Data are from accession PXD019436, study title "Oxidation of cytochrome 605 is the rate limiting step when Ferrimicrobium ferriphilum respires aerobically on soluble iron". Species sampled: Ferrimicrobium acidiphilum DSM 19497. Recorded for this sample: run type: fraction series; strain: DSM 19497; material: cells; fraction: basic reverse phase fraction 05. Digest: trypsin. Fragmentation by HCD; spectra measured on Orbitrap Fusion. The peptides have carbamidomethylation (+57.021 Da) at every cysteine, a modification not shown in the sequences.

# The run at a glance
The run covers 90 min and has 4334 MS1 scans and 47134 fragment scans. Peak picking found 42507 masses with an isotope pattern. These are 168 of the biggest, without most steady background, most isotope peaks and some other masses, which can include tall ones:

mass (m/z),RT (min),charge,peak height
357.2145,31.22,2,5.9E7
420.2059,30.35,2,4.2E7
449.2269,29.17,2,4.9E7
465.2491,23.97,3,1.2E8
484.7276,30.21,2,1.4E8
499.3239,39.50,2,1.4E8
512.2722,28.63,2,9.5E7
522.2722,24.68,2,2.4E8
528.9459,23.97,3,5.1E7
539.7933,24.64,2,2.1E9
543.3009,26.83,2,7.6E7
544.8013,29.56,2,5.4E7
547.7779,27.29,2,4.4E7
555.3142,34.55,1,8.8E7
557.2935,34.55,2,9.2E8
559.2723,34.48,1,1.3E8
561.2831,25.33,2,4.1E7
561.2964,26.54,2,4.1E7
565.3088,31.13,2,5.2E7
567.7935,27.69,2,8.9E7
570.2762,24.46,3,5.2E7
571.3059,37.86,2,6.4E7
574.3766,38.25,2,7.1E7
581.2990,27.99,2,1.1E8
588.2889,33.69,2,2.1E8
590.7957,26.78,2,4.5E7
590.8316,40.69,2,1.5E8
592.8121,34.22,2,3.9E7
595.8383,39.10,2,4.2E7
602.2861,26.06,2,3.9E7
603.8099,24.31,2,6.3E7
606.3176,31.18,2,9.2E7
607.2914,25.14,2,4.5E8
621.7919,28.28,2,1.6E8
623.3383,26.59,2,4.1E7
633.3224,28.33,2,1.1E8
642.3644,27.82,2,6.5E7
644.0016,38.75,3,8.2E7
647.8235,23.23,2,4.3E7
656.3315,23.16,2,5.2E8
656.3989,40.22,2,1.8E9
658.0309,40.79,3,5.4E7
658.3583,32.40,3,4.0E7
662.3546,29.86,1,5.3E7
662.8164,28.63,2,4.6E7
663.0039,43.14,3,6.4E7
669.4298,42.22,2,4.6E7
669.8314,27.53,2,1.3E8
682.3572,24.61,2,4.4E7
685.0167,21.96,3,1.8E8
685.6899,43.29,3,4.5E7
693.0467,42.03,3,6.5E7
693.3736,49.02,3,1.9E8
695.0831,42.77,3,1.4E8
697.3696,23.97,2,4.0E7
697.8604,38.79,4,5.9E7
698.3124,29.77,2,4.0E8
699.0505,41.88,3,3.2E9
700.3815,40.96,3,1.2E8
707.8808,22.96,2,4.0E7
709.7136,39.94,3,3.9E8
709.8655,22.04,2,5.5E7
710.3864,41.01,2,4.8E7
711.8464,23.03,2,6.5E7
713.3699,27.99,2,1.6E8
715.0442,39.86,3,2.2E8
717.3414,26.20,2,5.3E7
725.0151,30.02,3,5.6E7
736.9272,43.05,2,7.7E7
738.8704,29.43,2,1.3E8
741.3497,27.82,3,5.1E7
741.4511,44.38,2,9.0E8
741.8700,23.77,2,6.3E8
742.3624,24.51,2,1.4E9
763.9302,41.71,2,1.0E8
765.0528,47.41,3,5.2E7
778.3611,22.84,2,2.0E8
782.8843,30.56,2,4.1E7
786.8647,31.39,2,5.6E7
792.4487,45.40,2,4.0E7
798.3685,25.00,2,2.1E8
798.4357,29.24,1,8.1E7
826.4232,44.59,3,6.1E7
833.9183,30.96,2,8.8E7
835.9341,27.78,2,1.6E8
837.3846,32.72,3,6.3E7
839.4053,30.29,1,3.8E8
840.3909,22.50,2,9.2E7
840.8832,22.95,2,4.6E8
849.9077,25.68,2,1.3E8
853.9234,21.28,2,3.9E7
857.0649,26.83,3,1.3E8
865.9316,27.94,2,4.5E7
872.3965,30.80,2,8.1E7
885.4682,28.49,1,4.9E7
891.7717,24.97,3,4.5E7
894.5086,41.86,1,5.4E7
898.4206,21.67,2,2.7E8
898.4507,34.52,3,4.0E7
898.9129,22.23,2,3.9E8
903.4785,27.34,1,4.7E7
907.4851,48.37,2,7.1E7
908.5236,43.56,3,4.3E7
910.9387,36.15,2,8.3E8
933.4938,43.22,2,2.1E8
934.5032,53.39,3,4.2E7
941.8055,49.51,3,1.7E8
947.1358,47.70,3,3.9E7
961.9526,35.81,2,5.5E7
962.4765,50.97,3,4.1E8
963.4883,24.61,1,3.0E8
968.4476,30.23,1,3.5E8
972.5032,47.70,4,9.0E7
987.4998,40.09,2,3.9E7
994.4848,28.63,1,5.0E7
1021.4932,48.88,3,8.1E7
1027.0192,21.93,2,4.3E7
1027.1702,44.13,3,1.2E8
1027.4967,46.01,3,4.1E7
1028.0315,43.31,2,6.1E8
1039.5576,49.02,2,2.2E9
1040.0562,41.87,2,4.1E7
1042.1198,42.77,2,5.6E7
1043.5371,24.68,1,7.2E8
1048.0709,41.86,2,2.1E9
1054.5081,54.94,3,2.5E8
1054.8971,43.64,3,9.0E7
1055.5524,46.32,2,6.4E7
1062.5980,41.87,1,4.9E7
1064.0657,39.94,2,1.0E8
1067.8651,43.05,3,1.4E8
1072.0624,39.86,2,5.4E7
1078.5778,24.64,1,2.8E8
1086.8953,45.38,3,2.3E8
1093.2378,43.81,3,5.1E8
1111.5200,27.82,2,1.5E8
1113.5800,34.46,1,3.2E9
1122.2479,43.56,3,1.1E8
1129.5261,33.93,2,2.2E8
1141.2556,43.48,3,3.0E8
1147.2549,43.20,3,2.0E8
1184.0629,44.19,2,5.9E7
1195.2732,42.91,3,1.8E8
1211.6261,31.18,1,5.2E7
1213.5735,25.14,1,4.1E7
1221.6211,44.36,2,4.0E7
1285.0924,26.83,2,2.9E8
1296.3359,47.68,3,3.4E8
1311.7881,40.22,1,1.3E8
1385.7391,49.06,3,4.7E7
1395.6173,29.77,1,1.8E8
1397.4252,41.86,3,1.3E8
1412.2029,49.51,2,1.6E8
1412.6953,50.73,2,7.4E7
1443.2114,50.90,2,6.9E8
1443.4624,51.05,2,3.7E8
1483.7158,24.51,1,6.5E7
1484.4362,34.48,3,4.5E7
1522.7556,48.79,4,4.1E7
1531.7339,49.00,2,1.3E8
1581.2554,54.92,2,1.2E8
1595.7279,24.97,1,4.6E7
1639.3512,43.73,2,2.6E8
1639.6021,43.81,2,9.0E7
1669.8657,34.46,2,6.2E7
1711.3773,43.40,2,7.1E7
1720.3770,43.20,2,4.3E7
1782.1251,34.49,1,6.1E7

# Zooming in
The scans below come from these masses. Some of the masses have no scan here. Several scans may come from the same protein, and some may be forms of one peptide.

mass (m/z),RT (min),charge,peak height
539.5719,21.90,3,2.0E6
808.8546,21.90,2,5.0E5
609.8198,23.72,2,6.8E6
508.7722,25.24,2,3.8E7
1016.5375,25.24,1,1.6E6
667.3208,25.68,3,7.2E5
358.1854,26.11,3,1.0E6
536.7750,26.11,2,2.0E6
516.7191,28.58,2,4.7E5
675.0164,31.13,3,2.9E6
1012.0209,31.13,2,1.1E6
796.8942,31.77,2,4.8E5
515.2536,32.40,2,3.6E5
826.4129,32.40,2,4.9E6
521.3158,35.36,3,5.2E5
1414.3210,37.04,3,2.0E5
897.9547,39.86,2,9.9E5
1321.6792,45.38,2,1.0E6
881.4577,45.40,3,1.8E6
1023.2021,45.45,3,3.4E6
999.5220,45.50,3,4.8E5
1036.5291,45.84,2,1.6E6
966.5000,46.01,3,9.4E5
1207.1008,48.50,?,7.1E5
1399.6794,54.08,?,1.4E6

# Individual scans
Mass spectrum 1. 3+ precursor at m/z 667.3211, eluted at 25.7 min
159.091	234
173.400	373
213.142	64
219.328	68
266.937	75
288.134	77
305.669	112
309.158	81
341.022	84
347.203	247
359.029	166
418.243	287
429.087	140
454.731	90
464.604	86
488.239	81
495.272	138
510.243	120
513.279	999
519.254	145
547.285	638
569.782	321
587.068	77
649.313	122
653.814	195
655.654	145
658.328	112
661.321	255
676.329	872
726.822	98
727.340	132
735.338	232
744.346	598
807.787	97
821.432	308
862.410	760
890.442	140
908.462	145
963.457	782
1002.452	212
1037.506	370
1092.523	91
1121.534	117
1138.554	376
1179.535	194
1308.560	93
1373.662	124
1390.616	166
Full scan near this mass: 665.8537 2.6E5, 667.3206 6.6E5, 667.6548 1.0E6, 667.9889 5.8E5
Candidates, best first:
1) RTGPTPPNSETWEEATAR [99%]
Fragment annotation: 347.203 y3, 418.243 y4, 547.285 y5, 676.329 y6, 862.410 y7, 963.457 y8, 1179.535 y10, 1390.616 y12, 744.346 y13²⁺, 513.279 b5, 305.669 b6²⁺, 821.432 b8, 908.462 b9, 454.731 b9²⁺, 1037.506 b10, 519.254 b10²⁺, 1138.554 b11, 569.782 b11²⁺, 727.340 b13²⁺, 735.338 y13-H2O²⁺, 495.272 b5-H2O, 890.442 b9-H2O, 1121.534 b11-NH3, 653.814 b12-H2O²⁺, 661.321 parent-H2O³⁺, 288.134 int TW, 309.158 int PPN, 159.091 immonium W

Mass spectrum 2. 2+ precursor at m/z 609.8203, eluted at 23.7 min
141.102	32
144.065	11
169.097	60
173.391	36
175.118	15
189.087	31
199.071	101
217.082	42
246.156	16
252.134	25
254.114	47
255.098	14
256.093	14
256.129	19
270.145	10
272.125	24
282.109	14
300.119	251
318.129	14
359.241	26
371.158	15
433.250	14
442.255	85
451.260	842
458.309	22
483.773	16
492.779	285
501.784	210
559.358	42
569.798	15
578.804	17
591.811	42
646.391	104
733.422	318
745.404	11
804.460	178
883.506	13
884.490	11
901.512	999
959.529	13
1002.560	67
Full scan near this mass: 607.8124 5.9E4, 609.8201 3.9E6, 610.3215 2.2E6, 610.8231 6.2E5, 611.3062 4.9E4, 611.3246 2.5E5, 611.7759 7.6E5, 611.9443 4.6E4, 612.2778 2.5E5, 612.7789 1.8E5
Candidates, best first:
1) DTTPASSTVLAR [99%]
Fragment annotation: 175.118 y1, 246.156 y2, 359.241 y3, 458.309 y4, 559.358 y5, 646.391 y6, 733.422 y7, 804.460 y8, 901.512 y9, 451.260 y9²⁺, 1002.560 y10, 501.784 y10²⁺, 217.082 b2, 318.129 b3, 883.506 y9-H2O, 884.490 y9-NH3, 442.255 y9-H2O²⁺, 492.779 y10-H2O²⁺, 199.071 b2-H2O, 300.119 b3-H2O, 189.087 a2, 141.102 int PA-CO, 169.097 int PA, 252.134 int TPA-H2O, 256.129 int PAS, 270.145 int TPA

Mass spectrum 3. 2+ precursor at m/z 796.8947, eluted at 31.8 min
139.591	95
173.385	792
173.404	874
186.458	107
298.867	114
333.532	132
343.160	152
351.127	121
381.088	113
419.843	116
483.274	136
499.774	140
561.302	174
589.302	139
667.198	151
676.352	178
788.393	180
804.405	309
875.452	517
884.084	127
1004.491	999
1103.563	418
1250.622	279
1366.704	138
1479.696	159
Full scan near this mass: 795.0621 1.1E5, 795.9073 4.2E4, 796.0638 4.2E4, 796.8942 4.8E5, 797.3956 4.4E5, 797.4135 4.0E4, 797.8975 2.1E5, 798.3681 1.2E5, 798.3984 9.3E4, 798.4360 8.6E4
Candidates, best first:
1) IGGDFVEAQADETLK [99%]
Fragment annotation: 676.352 y6, 804.405 y7, 875.452 y8, 1004.491 y9, 1103.563 y10, 1250.622 y11, 1479.696 y14, 343.160 b4, 589.302 b6, 561.302 a6, 788.393 parent-NH3²⁺

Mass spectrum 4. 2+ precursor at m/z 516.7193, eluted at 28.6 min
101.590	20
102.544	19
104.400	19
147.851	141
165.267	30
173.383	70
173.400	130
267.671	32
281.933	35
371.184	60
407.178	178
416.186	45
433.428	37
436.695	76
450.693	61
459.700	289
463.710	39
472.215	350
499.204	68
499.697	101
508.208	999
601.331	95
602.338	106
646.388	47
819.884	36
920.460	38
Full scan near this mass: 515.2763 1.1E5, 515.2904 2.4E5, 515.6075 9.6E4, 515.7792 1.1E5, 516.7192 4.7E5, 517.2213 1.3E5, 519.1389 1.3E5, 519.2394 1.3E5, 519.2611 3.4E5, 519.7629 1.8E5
Candidates, best first: unknown

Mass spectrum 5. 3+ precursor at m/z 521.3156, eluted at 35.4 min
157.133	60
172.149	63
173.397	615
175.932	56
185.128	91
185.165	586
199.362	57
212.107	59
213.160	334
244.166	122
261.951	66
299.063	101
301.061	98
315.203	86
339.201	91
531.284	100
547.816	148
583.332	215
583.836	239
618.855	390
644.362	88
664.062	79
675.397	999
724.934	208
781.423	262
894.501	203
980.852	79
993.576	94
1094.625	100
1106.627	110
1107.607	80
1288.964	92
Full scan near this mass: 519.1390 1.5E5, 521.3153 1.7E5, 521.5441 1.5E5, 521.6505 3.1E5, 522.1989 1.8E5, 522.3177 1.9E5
Candidates, best first:
1) IVLAATVLHLSEAPK [99%]
Fragment annotation: 244.166 y2, 315.203 y3, 531.284 y5, 644.362 y6, 781.423 y7, 894.501 y8, 993.576 y9, 1094.625 y10, 547.816 y10²⁺, 583.332 y11²⁺, 618.855 y12²⁺, 675.397 y13²⁺, 724.934 y14²⁺, 213.160 b2, 185.165 a2, 157.133 int LA-CO, 185.128 int LA, 583.836 y11²⁺+i

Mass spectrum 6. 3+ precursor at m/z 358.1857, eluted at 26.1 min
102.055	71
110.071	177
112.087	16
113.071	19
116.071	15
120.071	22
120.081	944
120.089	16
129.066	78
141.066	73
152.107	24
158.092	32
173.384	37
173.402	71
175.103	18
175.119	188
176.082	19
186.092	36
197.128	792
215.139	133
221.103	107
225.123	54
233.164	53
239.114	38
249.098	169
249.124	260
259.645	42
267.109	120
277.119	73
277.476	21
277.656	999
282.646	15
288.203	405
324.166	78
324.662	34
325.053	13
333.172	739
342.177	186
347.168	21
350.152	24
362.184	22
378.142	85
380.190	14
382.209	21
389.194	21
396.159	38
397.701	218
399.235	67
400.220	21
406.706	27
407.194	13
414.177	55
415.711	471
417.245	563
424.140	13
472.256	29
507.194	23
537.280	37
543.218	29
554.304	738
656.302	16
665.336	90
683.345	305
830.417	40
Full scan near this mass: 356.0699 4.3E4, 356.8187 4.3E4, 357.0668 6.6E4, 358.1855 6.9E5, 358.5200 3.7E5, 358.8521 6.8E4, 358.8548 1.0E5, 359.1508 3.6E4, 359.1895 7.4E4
Candidates, best first:
1) ELFEHELR [99%]
Fragment annotation: 175.119 y1, 288.203 y2, 417.245 y3, 554.304 y4, 277.656 y4²⁺, 683.345 y5, 342.177 y5²⁺, 830.417 y6, 415.711 y6²⁺, 277.476 y6³⁺, 472.256 y7²⁺, 656.302 b5, 158.092 y1-NH3, 399.235 y3-H2O, 400.220 y3-NH3, 537.280 y4-NH3, 665.336 y5-H2O, 333.172 y5-H2O²⁺, 406.706 y6-H2O²⁺, 407.194 y6-NH3²⁺, 225.123 b2-H2O, 102.055 a1, 215.139 a2, 239.114 int EH-CO, 249.098 int EH-H2O, 249.124 int FE-CO, 267.109 int EH, 277.119 int FE, 362.184 int HEL-H2O, 380.190 int HEL, 414.177 int FEH, 543.218 int FEHE, 110.071 immonium H, 112.087 immonium R-NH3, 120.081 immonium F

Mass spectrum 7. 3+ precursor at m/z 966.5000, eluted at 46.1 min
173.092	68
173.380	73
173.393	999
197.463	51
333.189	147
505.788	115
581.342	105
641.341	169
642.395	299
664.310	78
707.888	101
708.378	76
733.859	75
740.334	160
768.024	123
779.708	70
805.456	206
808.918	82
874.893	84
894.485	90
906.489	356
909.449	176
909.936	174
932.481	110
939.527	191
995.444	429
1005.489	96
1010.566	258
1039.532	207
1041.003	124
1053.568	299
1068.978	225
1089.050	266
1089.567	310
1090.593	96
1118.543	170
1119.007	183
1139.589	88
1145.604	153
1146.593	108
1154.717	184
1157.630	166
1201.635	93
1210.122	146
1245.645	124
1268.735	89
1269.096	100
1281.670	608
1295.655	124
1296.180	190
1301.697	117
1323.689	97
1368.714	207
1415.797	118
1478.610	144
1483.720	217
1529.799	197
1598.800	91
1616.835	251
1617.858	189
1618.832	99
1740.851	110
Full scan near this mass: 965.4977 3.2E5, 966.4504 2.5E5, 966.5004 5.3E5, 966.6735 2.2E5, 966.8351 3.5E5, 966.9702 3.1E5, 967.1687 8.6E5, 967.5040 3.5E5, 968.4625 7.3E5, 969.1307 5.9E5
Candidates, best first:
1) DRLPVGSTIAFSGLDSPMFTYPLVGTR [99%]
Fragment annotation: 333.189 y3, 642.395 y6, 805.456 y7, 1053.568 y9, 1281.670 y11, 641.341 y11²⁺, 1368.714 y12, 1483.720 y13, 1740.851 y16, 581.342 b5, 939.527 b9, 1010.566 b10, 505.788 b10²⁺, 1157.630 b11, 1301.697 b13, 707.888 b14²⁺, 1529.799 b15, 1616.835 b16, 808.918 b16²⁺, 733.859 y13-NH3²⁺, 708.378 b7-NH3, 1598.800 b16-H2O

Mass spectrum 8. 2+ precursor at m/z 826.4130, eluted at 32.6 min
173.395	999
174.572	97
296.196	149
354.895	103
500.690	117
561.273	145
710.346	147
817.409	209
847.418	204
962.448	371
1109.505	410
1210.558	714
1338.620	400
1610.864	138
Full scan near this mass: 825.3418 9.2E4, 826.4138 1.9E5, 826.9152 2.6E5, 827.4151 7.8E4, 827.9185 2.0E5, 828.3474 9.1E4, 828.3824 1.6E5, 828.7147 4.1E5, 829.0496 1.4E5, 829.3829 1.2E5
Candidates, best first:
1) ITVQTFDTEEEAIR [90%]
Fragment annotation: 847.418 y7, 962.448 y8, 1109.505 y9, 1210.558 y10, 1338.620 y11, 710.346 y12-H2O²⁺, 296.196 b3-H2O, 817.409 parent-H2O²⁺

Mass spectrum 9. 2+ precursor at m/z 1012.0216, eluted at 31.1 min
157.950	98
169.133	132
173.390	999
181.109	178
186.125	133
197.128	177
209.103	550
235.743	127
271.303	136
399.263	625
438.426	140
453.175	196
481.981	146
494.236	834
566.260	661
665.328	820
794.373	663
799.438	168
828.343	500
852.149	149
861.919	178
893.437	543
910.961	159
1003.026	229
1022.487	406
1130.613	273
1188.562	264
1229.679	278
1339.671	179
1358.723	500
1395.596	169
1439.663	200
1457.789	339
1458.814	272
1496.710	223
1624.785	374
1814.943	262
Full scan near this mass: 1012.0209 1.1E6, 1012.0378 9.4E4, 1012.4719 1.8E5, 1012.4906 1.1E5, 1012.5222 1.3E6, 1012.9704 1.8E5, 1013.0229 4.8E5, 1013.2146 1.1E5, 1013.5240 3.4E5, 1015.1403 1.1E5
Candidates, best first:
1) HADELVEVETTNTGKPVAL [99%]
Fragment annotation: 399.263 y4, 1130.613 y11, 1229.679 y12, 1358.723 y13, 1457.789 y14, 1814.943 y17, 209.103 b2, 453.175 b4, 566.260 b5, 665.328 b6, 794.373 b7, 893.437 b8, 1022.487 b9, 1439.663 b13, 1496.710 b14, 1624.785 b15, 910.961 b17²⁺, 181.109 a2, 1003.026 parent-H2O²⁺, 169.133 int PV-CO, 186.125 int GK, 197.128 int PV

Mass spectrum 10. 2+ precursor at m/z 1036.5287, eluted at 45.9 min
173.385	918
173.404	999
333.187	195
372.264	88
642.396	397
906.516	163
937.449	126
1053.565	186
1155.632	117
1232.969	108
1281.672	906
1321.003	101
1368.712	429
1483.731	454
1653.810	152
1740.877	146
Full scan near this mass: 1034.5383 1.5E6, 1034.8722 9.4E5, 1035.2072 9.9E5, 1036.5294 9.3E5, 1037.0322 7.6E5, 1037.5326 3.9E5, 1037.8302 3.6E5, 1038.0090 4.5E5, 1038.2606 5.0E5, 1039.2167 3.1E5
Relative to scan 7, the neutral mass is about 825.44 Da lighter. The peaks in common include scan 7's y3, y6, y9, y11, y12, y13 and y16.
Candidates, best first:
1) IAFSGLDSPMFTYPLVGTR [99%]
Fragment annotation: 333.187 y3, 642.396 y6, 906.516 y8, 1053.565 y9, 1281.672 y11, 1368.712 y12, 1483.731 y13, 1653.810 y15, 1740.877 y16

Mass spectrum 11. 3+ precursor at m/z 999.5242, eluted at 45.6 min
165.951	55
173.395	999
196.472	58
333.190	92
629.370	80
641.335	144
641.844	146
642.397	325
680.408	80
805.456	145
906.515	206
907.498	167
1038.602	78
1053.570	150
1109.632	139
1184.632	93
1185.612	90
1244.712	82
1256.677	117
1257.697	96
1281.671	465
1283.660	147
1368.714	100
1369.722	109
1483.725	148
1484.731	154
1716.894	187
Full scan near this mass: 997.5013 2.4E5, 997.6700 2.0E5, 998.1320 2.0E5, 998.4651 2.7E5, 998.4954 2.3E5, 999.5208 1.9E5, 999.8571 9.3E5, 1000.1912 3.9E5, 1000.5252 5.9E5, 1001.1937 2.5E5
Compared with scan 7, the neutral mass is about 99.07 Da heavier. Shared peaks include that scan's y3, y6, y7, y9, y11, y11²⁺, y12 and y13. Moved by the same mass: that scan's b5 to 680.408 (b6 here), b9 to 1038.602 (b10 here), b10 to 1109.632 (b11 here), b11 to 1256.677 (b12 here).
Candidates, best first:
1) VDRLPVGSTIAFSGLDSPMFTYPLVGTR [90%]
Fragment annotation: 333.190 y3, 642.397 y6, 805.456 y7, 906.515 y8, 1053.570 y9, 1184.632 y10, 1281.671 y11, 641.335 y11²⁺, 1368.714 y12, 1483.725 y13, 680.408 b6, 1038.602 b10, 1109.632 b11, 1256.677 b12, 907.498 b9-H2O, 1369.722 y12+i, 1484.731 y13+i

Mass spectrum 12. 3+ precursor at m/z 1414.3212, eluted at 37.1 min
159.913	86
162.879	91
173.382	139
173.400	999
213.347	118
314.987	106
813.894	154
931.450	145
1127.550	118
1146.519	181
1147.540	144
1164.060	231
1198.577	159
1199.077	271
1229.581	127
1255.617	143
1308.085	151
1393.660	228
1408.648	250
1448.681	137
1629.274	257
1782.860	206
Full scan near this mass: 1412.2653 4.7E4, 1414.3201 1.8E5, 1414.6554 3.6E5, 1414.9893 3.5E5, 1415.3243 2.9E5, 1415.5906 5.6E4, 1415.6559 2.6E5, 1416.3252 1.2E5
Candidates, best first: no reliable match

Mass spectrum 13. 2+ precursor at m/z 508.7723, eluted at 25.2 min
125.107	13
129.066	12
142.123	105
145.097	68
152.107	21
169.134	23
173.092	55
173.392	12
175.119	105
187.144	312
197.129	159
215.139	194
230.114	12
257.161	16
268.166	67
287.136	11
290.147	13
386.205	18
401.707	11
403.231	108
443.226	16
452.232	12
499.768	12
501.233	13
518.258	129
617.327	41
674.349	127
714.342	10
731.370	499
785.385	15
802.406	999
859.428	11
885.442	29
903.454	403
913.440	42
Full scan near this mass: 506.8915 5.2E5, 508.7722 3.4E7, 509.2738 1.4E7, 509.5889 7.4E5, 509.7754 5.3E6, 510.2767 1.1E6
Candidates, best first:
1) ITAGGVDLDR [99%]
Fragment annotation: 175.119 y1, 290.147 y2, 403.231 y3, 518.258 y4, 617.327 y5, 674.349 y6, 731.370 y7, 802.406 y8, 401.707 y8²⁺, 903.454 y9, 452.232 y9²⁺, 215.139 b2, 386.205 y3-NH3, 501.233 y4-NH3, 714.342 y7-NH3, 785.385 y8-NH3, 885.442 y9-H2O, 443.226 y9-H2O²⁺, 197.129 b2-H2O, 268.166 b3-H2O, 187.144 a2, 499.768 parent-H2O²⁺, 129.066 int AG, 145.097 int TA-CO, 173.092 int TA, 230.114 int TAG, 287.136 int TAGG

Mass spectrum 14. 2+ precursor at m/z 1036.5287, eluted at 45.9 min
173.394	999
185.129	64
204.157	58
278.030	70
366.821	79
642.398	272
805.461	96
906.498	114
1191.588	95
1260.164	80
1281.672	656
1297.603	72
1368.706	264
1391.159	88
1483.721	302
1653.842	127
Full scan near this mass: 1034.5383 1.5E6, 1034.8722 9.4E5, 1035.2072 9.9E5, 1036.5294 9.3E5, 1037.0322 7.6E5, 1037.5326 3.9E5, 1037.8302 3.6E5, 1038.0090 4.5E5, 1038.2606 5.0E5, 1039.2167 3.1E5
Same precursor as scan 10 and at about the same time. Recurring here: scan 10's y6, y11, y12, y13 and y15.
Candidates, best first:
1) IAFSGLDSPMFTYPLVGTR [90%]
Fragment annotation: 642.398 y6, 805.461 y7, 1281.672 y11, 1368.706 y12, 1483.721 y13, 1653.842 y15, 185.129 b2

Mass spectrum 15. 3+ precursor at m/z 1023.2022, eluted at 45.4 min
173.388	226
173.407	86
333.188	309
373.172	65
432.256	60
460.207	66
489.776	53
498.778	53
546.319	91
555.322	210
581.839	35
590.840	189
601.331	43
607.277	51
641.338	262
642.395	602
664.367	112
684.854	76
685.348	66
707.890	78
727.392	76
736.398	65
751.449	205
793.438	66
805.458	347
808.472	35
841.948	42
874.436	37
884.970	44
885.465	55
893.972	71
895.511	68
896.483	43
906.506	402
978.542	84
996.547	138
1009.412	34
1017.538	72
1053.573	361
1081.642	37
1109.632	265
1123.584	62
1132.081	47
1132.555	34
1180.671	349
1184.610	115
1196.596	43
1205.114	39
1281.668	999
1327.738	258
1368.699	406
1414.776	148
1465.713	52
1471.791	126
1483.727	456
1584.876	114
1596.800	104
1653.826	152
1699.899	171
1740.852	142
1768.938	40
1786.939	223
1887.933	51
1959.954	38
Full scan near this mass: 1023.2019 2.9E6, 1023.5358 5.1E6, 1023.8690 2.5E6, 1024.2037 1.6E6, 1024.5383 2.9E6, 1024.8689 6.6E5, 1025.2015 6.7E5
Compared with scan 11, the neutral mass is about 71.03 Da heavier. Shared peaks include that scan's y7, y8, y9, y10, y11, y11²⁺, y12 and y13. Shifted by that mass: scan 11's b6 to 751.449 (b7 here), b10 to 1109.632 (b11 here), b11 to 1180.671 (b12 here), b12 to 1327.738 (b13 here).
Candidates, best first:
1) AVDRLPVGSTIAFSGLDSPMFTYPLVGTR [99%]
Fragment annotation: 333.188 y3, 432.256 y4, 642.395 y6, 805.458 y7, 906.506 y8, 1053.573 y9, 1184.610 y10, 1281.668 y11, 641.338 y11²⁺, 1368.699 y12, 684.854 y12²⁺, 1483.727 y13, 1596.800 y14, 1653.826 y15, 1740.852 y16, 1887.933 y17, 555.322 b5, 751.449 b7, 808.472 b8, 996.547 b10, 498.778 b10²⁺, 1109.632 b11, 1180.671 b12, 590.840 b12²⁺, 1327.738 b13, 664.367 b13²⁺, 1414.776 b14, 707.890 b14²⁺, 1471.791 b15, 736.398 b15²⁺, 1584.876 b16, 1699.899 b17, 1786.939 b18, 893.972 b18²⁺, 1132.081 b22²⁺, 1465.713 y13-H2O, 978.542 b10-H2O, 489.776 b10-H2O²⁺, 546.319 b11-H2O²⁺, 581.839 b12-H2O²⁺, 727.392 b15-H2O²⁺, 841.948 b17-NH3²⁺, 1768.938 b18-H2O, 884.970 b18-H2O²⁺, 885.465 b18-NH3²⁺, 1081.642 a11, 1017.538 parent-NH3³⁺, 373.172 int SGLD

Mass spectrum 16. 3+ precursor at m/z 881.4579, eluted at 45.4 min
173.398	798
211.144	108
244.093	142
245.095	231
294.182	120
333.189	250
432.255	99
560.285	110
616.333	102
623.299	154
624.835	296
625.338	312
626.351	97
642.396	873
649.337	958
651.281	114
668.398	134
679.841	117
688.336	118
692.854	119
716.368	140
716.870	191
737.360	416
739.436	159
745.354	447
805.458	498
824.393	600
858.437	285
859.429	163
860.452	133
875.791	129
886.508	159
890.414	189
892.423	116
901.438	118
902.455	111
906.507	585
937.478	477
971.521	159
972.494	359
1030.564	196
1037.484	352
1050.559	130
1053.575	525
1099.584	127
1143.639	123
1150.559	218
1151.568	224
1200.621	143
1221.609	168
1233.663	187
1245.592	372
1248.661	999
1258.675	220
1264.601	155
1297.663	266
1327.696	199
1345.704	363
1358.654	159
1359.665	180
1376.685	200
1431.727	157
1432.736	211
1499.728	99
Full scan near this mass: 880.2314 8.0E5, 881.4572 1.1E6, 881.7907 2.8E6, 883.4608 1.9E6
Relative to scan 7, the neutral mass is about 255.13 Da lighter. Shared peaks include scan 7's y3, y6, y7 and y9.
Candidates, best first:
1) LPVGSTIAFSGLDSPM(+15.99)FTYPLVGTR [99%]
Fragment annotation: 333.189 y3, 432.255 y4, 642.396 y6, 805.458 y7, 906.507 y8, 1053.575 y9, 1200.621 y10, 1297.663 y11, 649.337 y11²⁺, 692.854 y12²⁺, 1499.728 y13, 211.144 b2, 668.398 b7, 739.436 b8, 886.508 b9, 1030.564 b11, 1143.639 b12, 1258.675 b13, 1345.704 b14, 1233.663 y11-CH4SO, 1327.696 b14-H2O, 875.791 parent-NH3³⁺
Probably co-isolated: MFASDVGM(+15.99)STTVDALQLLGGYGYTK [z=3] - 651.281 b6, 688.336 y6, 745.354 y7, 858.437 y8, 971.521 y9, 1099.584 y10

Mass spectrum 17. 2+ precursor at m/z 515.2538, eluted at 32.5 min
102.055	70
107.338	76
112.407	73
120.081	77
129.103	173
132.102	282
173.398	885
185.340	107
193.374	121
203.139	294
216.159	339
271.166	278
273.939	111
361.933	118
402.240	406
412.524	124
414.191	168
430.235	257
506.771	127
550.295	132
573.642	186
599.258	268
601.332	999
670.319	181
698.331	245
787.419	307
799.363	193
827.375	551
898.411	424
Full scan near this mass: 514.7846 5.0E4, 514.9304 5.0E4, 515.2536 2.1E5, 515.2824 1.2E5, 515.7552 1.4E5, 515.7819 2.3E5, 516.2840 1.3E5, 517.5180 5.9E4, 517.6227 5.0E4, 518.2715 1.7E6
Candidates, best first:
1) GAHDAFVEAL [75%]
Fragment annotation: 132.102 y1, 203.139 y2, 599.258 b6, 698.331 b7, 827.375 b8, 414.191 b8²⁺, 898.411 b9, 102.055 immonium E, 120.081 immonium F

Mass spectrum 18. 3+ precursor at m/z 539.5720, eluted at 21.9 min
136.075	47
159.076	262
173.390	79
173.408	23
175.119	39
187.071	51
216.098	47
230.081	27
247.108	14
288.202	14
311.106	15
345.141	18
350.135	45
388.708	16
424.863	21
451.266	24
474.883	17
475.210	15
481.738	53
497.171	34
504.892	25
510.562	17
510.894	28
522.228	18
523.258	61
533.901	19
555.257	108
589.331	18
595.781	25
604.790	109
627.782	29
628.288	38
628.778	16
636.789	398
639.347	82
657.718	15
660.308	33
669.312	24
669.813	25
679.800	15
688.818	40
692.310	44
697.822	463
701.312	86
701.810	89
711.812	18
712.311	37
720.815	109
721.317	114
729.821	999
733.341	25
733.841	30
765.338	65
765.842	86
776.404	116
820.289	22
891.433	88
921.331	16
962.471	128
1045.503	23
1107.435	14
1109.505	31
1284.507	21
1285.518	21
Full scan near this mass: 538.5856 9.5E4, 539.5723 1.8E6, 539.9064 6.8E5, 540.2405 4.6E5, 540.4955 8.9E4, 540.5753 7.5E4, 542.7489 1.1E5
Candidates, best first:
1) SAGEYM(+15.99)ADHTSYIR [99%]
Fragment annotation: 175.119 y1, 288.202 y2, 451.266 y3, 639.347 y5, 776.404 y6, 388.708 y6²⁺, 891.433 y7, 962.471 y8, 481.738 y8²⁺, 1109.505 y9, 555.257 y9²⁺, 636.789 y10²⁺, 701.312 y11²⁺, 729.821 y12²⁺, 765.338 y13²⁺, 510.562 y13³⁺, 159.076 b2, 216.098 b3, 345.141 b4, 1045.503 y9-CH4SO, 523.258 y9-CH4SO²⁺, 604.790 y10-CH4SO²⁺, 627.782 y10-H2O²⁺, 669.312 y11-CH4SO²⁺, 692.310 y11-H2O²⁺, 697.822 y12-CH4SO²⁺, 720.815 y12-H2O²⁺, 733.341 y13-CH4SO²⁺, 533.901 parent-NH3³⁺, 187.071 int GE, 311.106 int YM(+15.99), 350.135 int GEY, 497.171 int GEYM(+15.99), 136.075 immonium Y, 510.894 y13³⁺+i, 628.288 y10-H2O²⁺+i, 669.813 y11-CH4SO²⁺+i, 701.810 y11²⁺+i, 721.317 y12-H2O²⁺+i, 733.841 y13-CH4SO²⁺+i, 765.842 y13²⁺+i

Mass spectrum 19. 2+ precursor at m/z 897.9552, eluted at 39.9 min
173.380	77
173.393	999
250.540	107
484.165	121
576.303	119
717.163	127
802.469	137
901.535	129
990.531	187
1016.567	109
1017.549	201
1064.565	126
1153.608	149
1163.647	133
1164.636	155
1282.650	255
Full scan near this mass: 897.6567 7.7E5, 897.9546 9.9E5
Candidates, best first:
1) LANDVEYGLASSIWTR [60%]
Fragment annotation: 990.531 y9, 1153.608 y10, 1282.650 y11

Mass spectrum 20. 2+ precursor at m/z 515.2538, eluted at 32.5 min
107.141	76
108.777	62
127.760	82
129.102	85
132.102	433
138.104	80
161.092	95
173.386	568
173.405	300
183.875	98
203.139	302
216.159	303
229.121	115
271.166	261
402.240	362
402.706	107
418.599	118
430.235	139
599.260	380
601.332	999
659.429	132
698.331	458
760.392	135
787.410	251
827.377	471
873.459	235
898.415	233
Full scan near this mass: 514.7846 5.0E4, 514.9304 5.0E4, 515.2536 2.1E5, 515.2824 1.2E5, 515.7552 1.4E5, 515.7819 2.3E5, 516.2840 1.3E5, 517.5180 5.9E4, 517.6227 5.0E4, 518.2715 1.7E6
Candidates, best first:
1) GAHDAFVEAL [80%]
Fragment annotation: 132.102 y1, 203.139 y2, 599.260 b6, 698.331 b7, 827.377 b8, 898.415 b9

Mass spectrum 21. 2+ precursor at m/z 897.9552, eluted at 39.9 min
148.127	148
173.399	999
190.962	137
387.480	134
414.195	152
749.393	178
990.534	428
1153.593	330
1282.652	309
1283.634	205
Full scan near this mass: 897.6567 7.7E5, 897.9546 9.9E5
Candidates, best first:
1) LANDVEYGLASSIWTR [90%]
Fragment annotation: 749.393 y6, 990.534 y9, 1153.593 y10, 1282.652 y11, 414.195 b4

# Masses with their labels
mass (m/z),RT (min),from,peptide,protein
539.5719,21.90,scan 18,SAGEYM(+15.99)ADHTSYIR,prr
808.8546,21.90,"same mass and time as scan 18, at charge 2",SAGEYM(+15.99)ADHTSYIR,prr
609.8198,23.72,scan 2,DTTPASSTVLAR,prr
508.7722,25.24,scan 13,ITAGGVDLDR,prr
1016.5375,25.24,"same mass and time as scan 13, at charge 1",ITAGGVDLDR,prr
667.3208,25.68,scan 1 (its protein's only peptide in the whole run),RTGPTPPNSETWEEATAR,cobC (rests on one peptide)
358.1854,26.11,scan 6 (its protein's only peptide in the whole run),ELFEHELR,VIT family protein (A0A0D8FUT4) (rests on one peptide)
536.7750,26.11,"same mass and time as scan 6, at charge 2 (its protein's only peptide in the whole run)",ELFEHELR,VIT family protein (A0A0D8FUT4) (rests on one peptide)
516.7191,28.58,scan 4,unknown,-
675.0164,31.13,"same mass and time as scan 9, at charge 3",HADELVEVETTNTGKPVAL,prr
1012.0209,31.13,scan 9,HADELVEVETTNTGKPVAL,prr
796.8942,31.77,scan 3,IGGDFVEAQADETLK,prr
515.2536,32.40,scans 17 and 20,GAHDAFVEAL (uncertain),"prr, if the peptide is right"
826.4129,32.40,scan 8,ITVQTFDTEEEAIR,prr
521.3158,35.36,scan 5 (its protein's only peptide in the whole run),IVLAATVLHLSEAPK,rarA (rests on one peptide)
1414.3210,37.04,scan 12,unknown,-
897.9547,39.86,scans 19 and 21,LANDVEYGLASSIWTR,prr
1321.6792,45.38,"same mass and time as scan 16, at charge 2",LPVGSTIAFSGLDSPM(+15.99)FTYPLVGTR,Glycosyltransferase RgtA/B/C/D-like domain-containing protein (A0A0D8FQC8)
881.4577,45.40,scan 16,LPVGSTIAFSGLDSPM(+15.99)FTYPLVGTR,Glycosyltransferase RgtA/B/C/D-like domain-containing protein (A0A0D8FQC8)
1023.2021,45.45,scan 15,AVDRLPVGSTIAFSGLDSPMFTYPLVGTR,Glycosyltransferase RgtA/B/C/D-like domain-containing protein (A0A0D8FQC8)
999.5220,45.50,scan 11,VDRLPVGSTIAFSGLDSPMFTYPLVGTR,Glycosyltransferase RgtA/B/C/D-like domain-containing protein (A0A0D8FQC8)
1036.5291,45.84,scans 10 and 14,IAFSGLDSPMFTYPLVGTR,Glycosyltransferase RgtA/B/C/D-like domain-containing protein (A0A0D8FQC8)
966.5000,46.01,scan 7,DRLPVGSTIAFSGLDSPMFTYPLVGTR,Glycosyltransferase RgtA/B/C/D-like domain-containing protein (A0A0D8FQC8)
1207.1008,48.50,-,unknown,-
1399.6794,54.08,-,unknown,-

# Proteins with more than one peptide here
- Scans 2, 3, 8, 9, 13, 18 and 21: 7 peptides of Gamma-aminobutyraldehyde dehydrogenase (prr, A0A0D8FY51). These scans cover residues 9-23, 80-98, 125-138, 178-189, 346-355 and 384-413 of its 477 residues. Scans 17, 19 and 20 may belong here too.
- Scans 7, 10, 11, 14, 15 and 16: 5 peptides of Glycosyltransferase RgtA/B/C/D-like domain-containing protein (FEAC_29130, A0A0D8FQC8). These scans cover residues 552-580 of its 767 residues.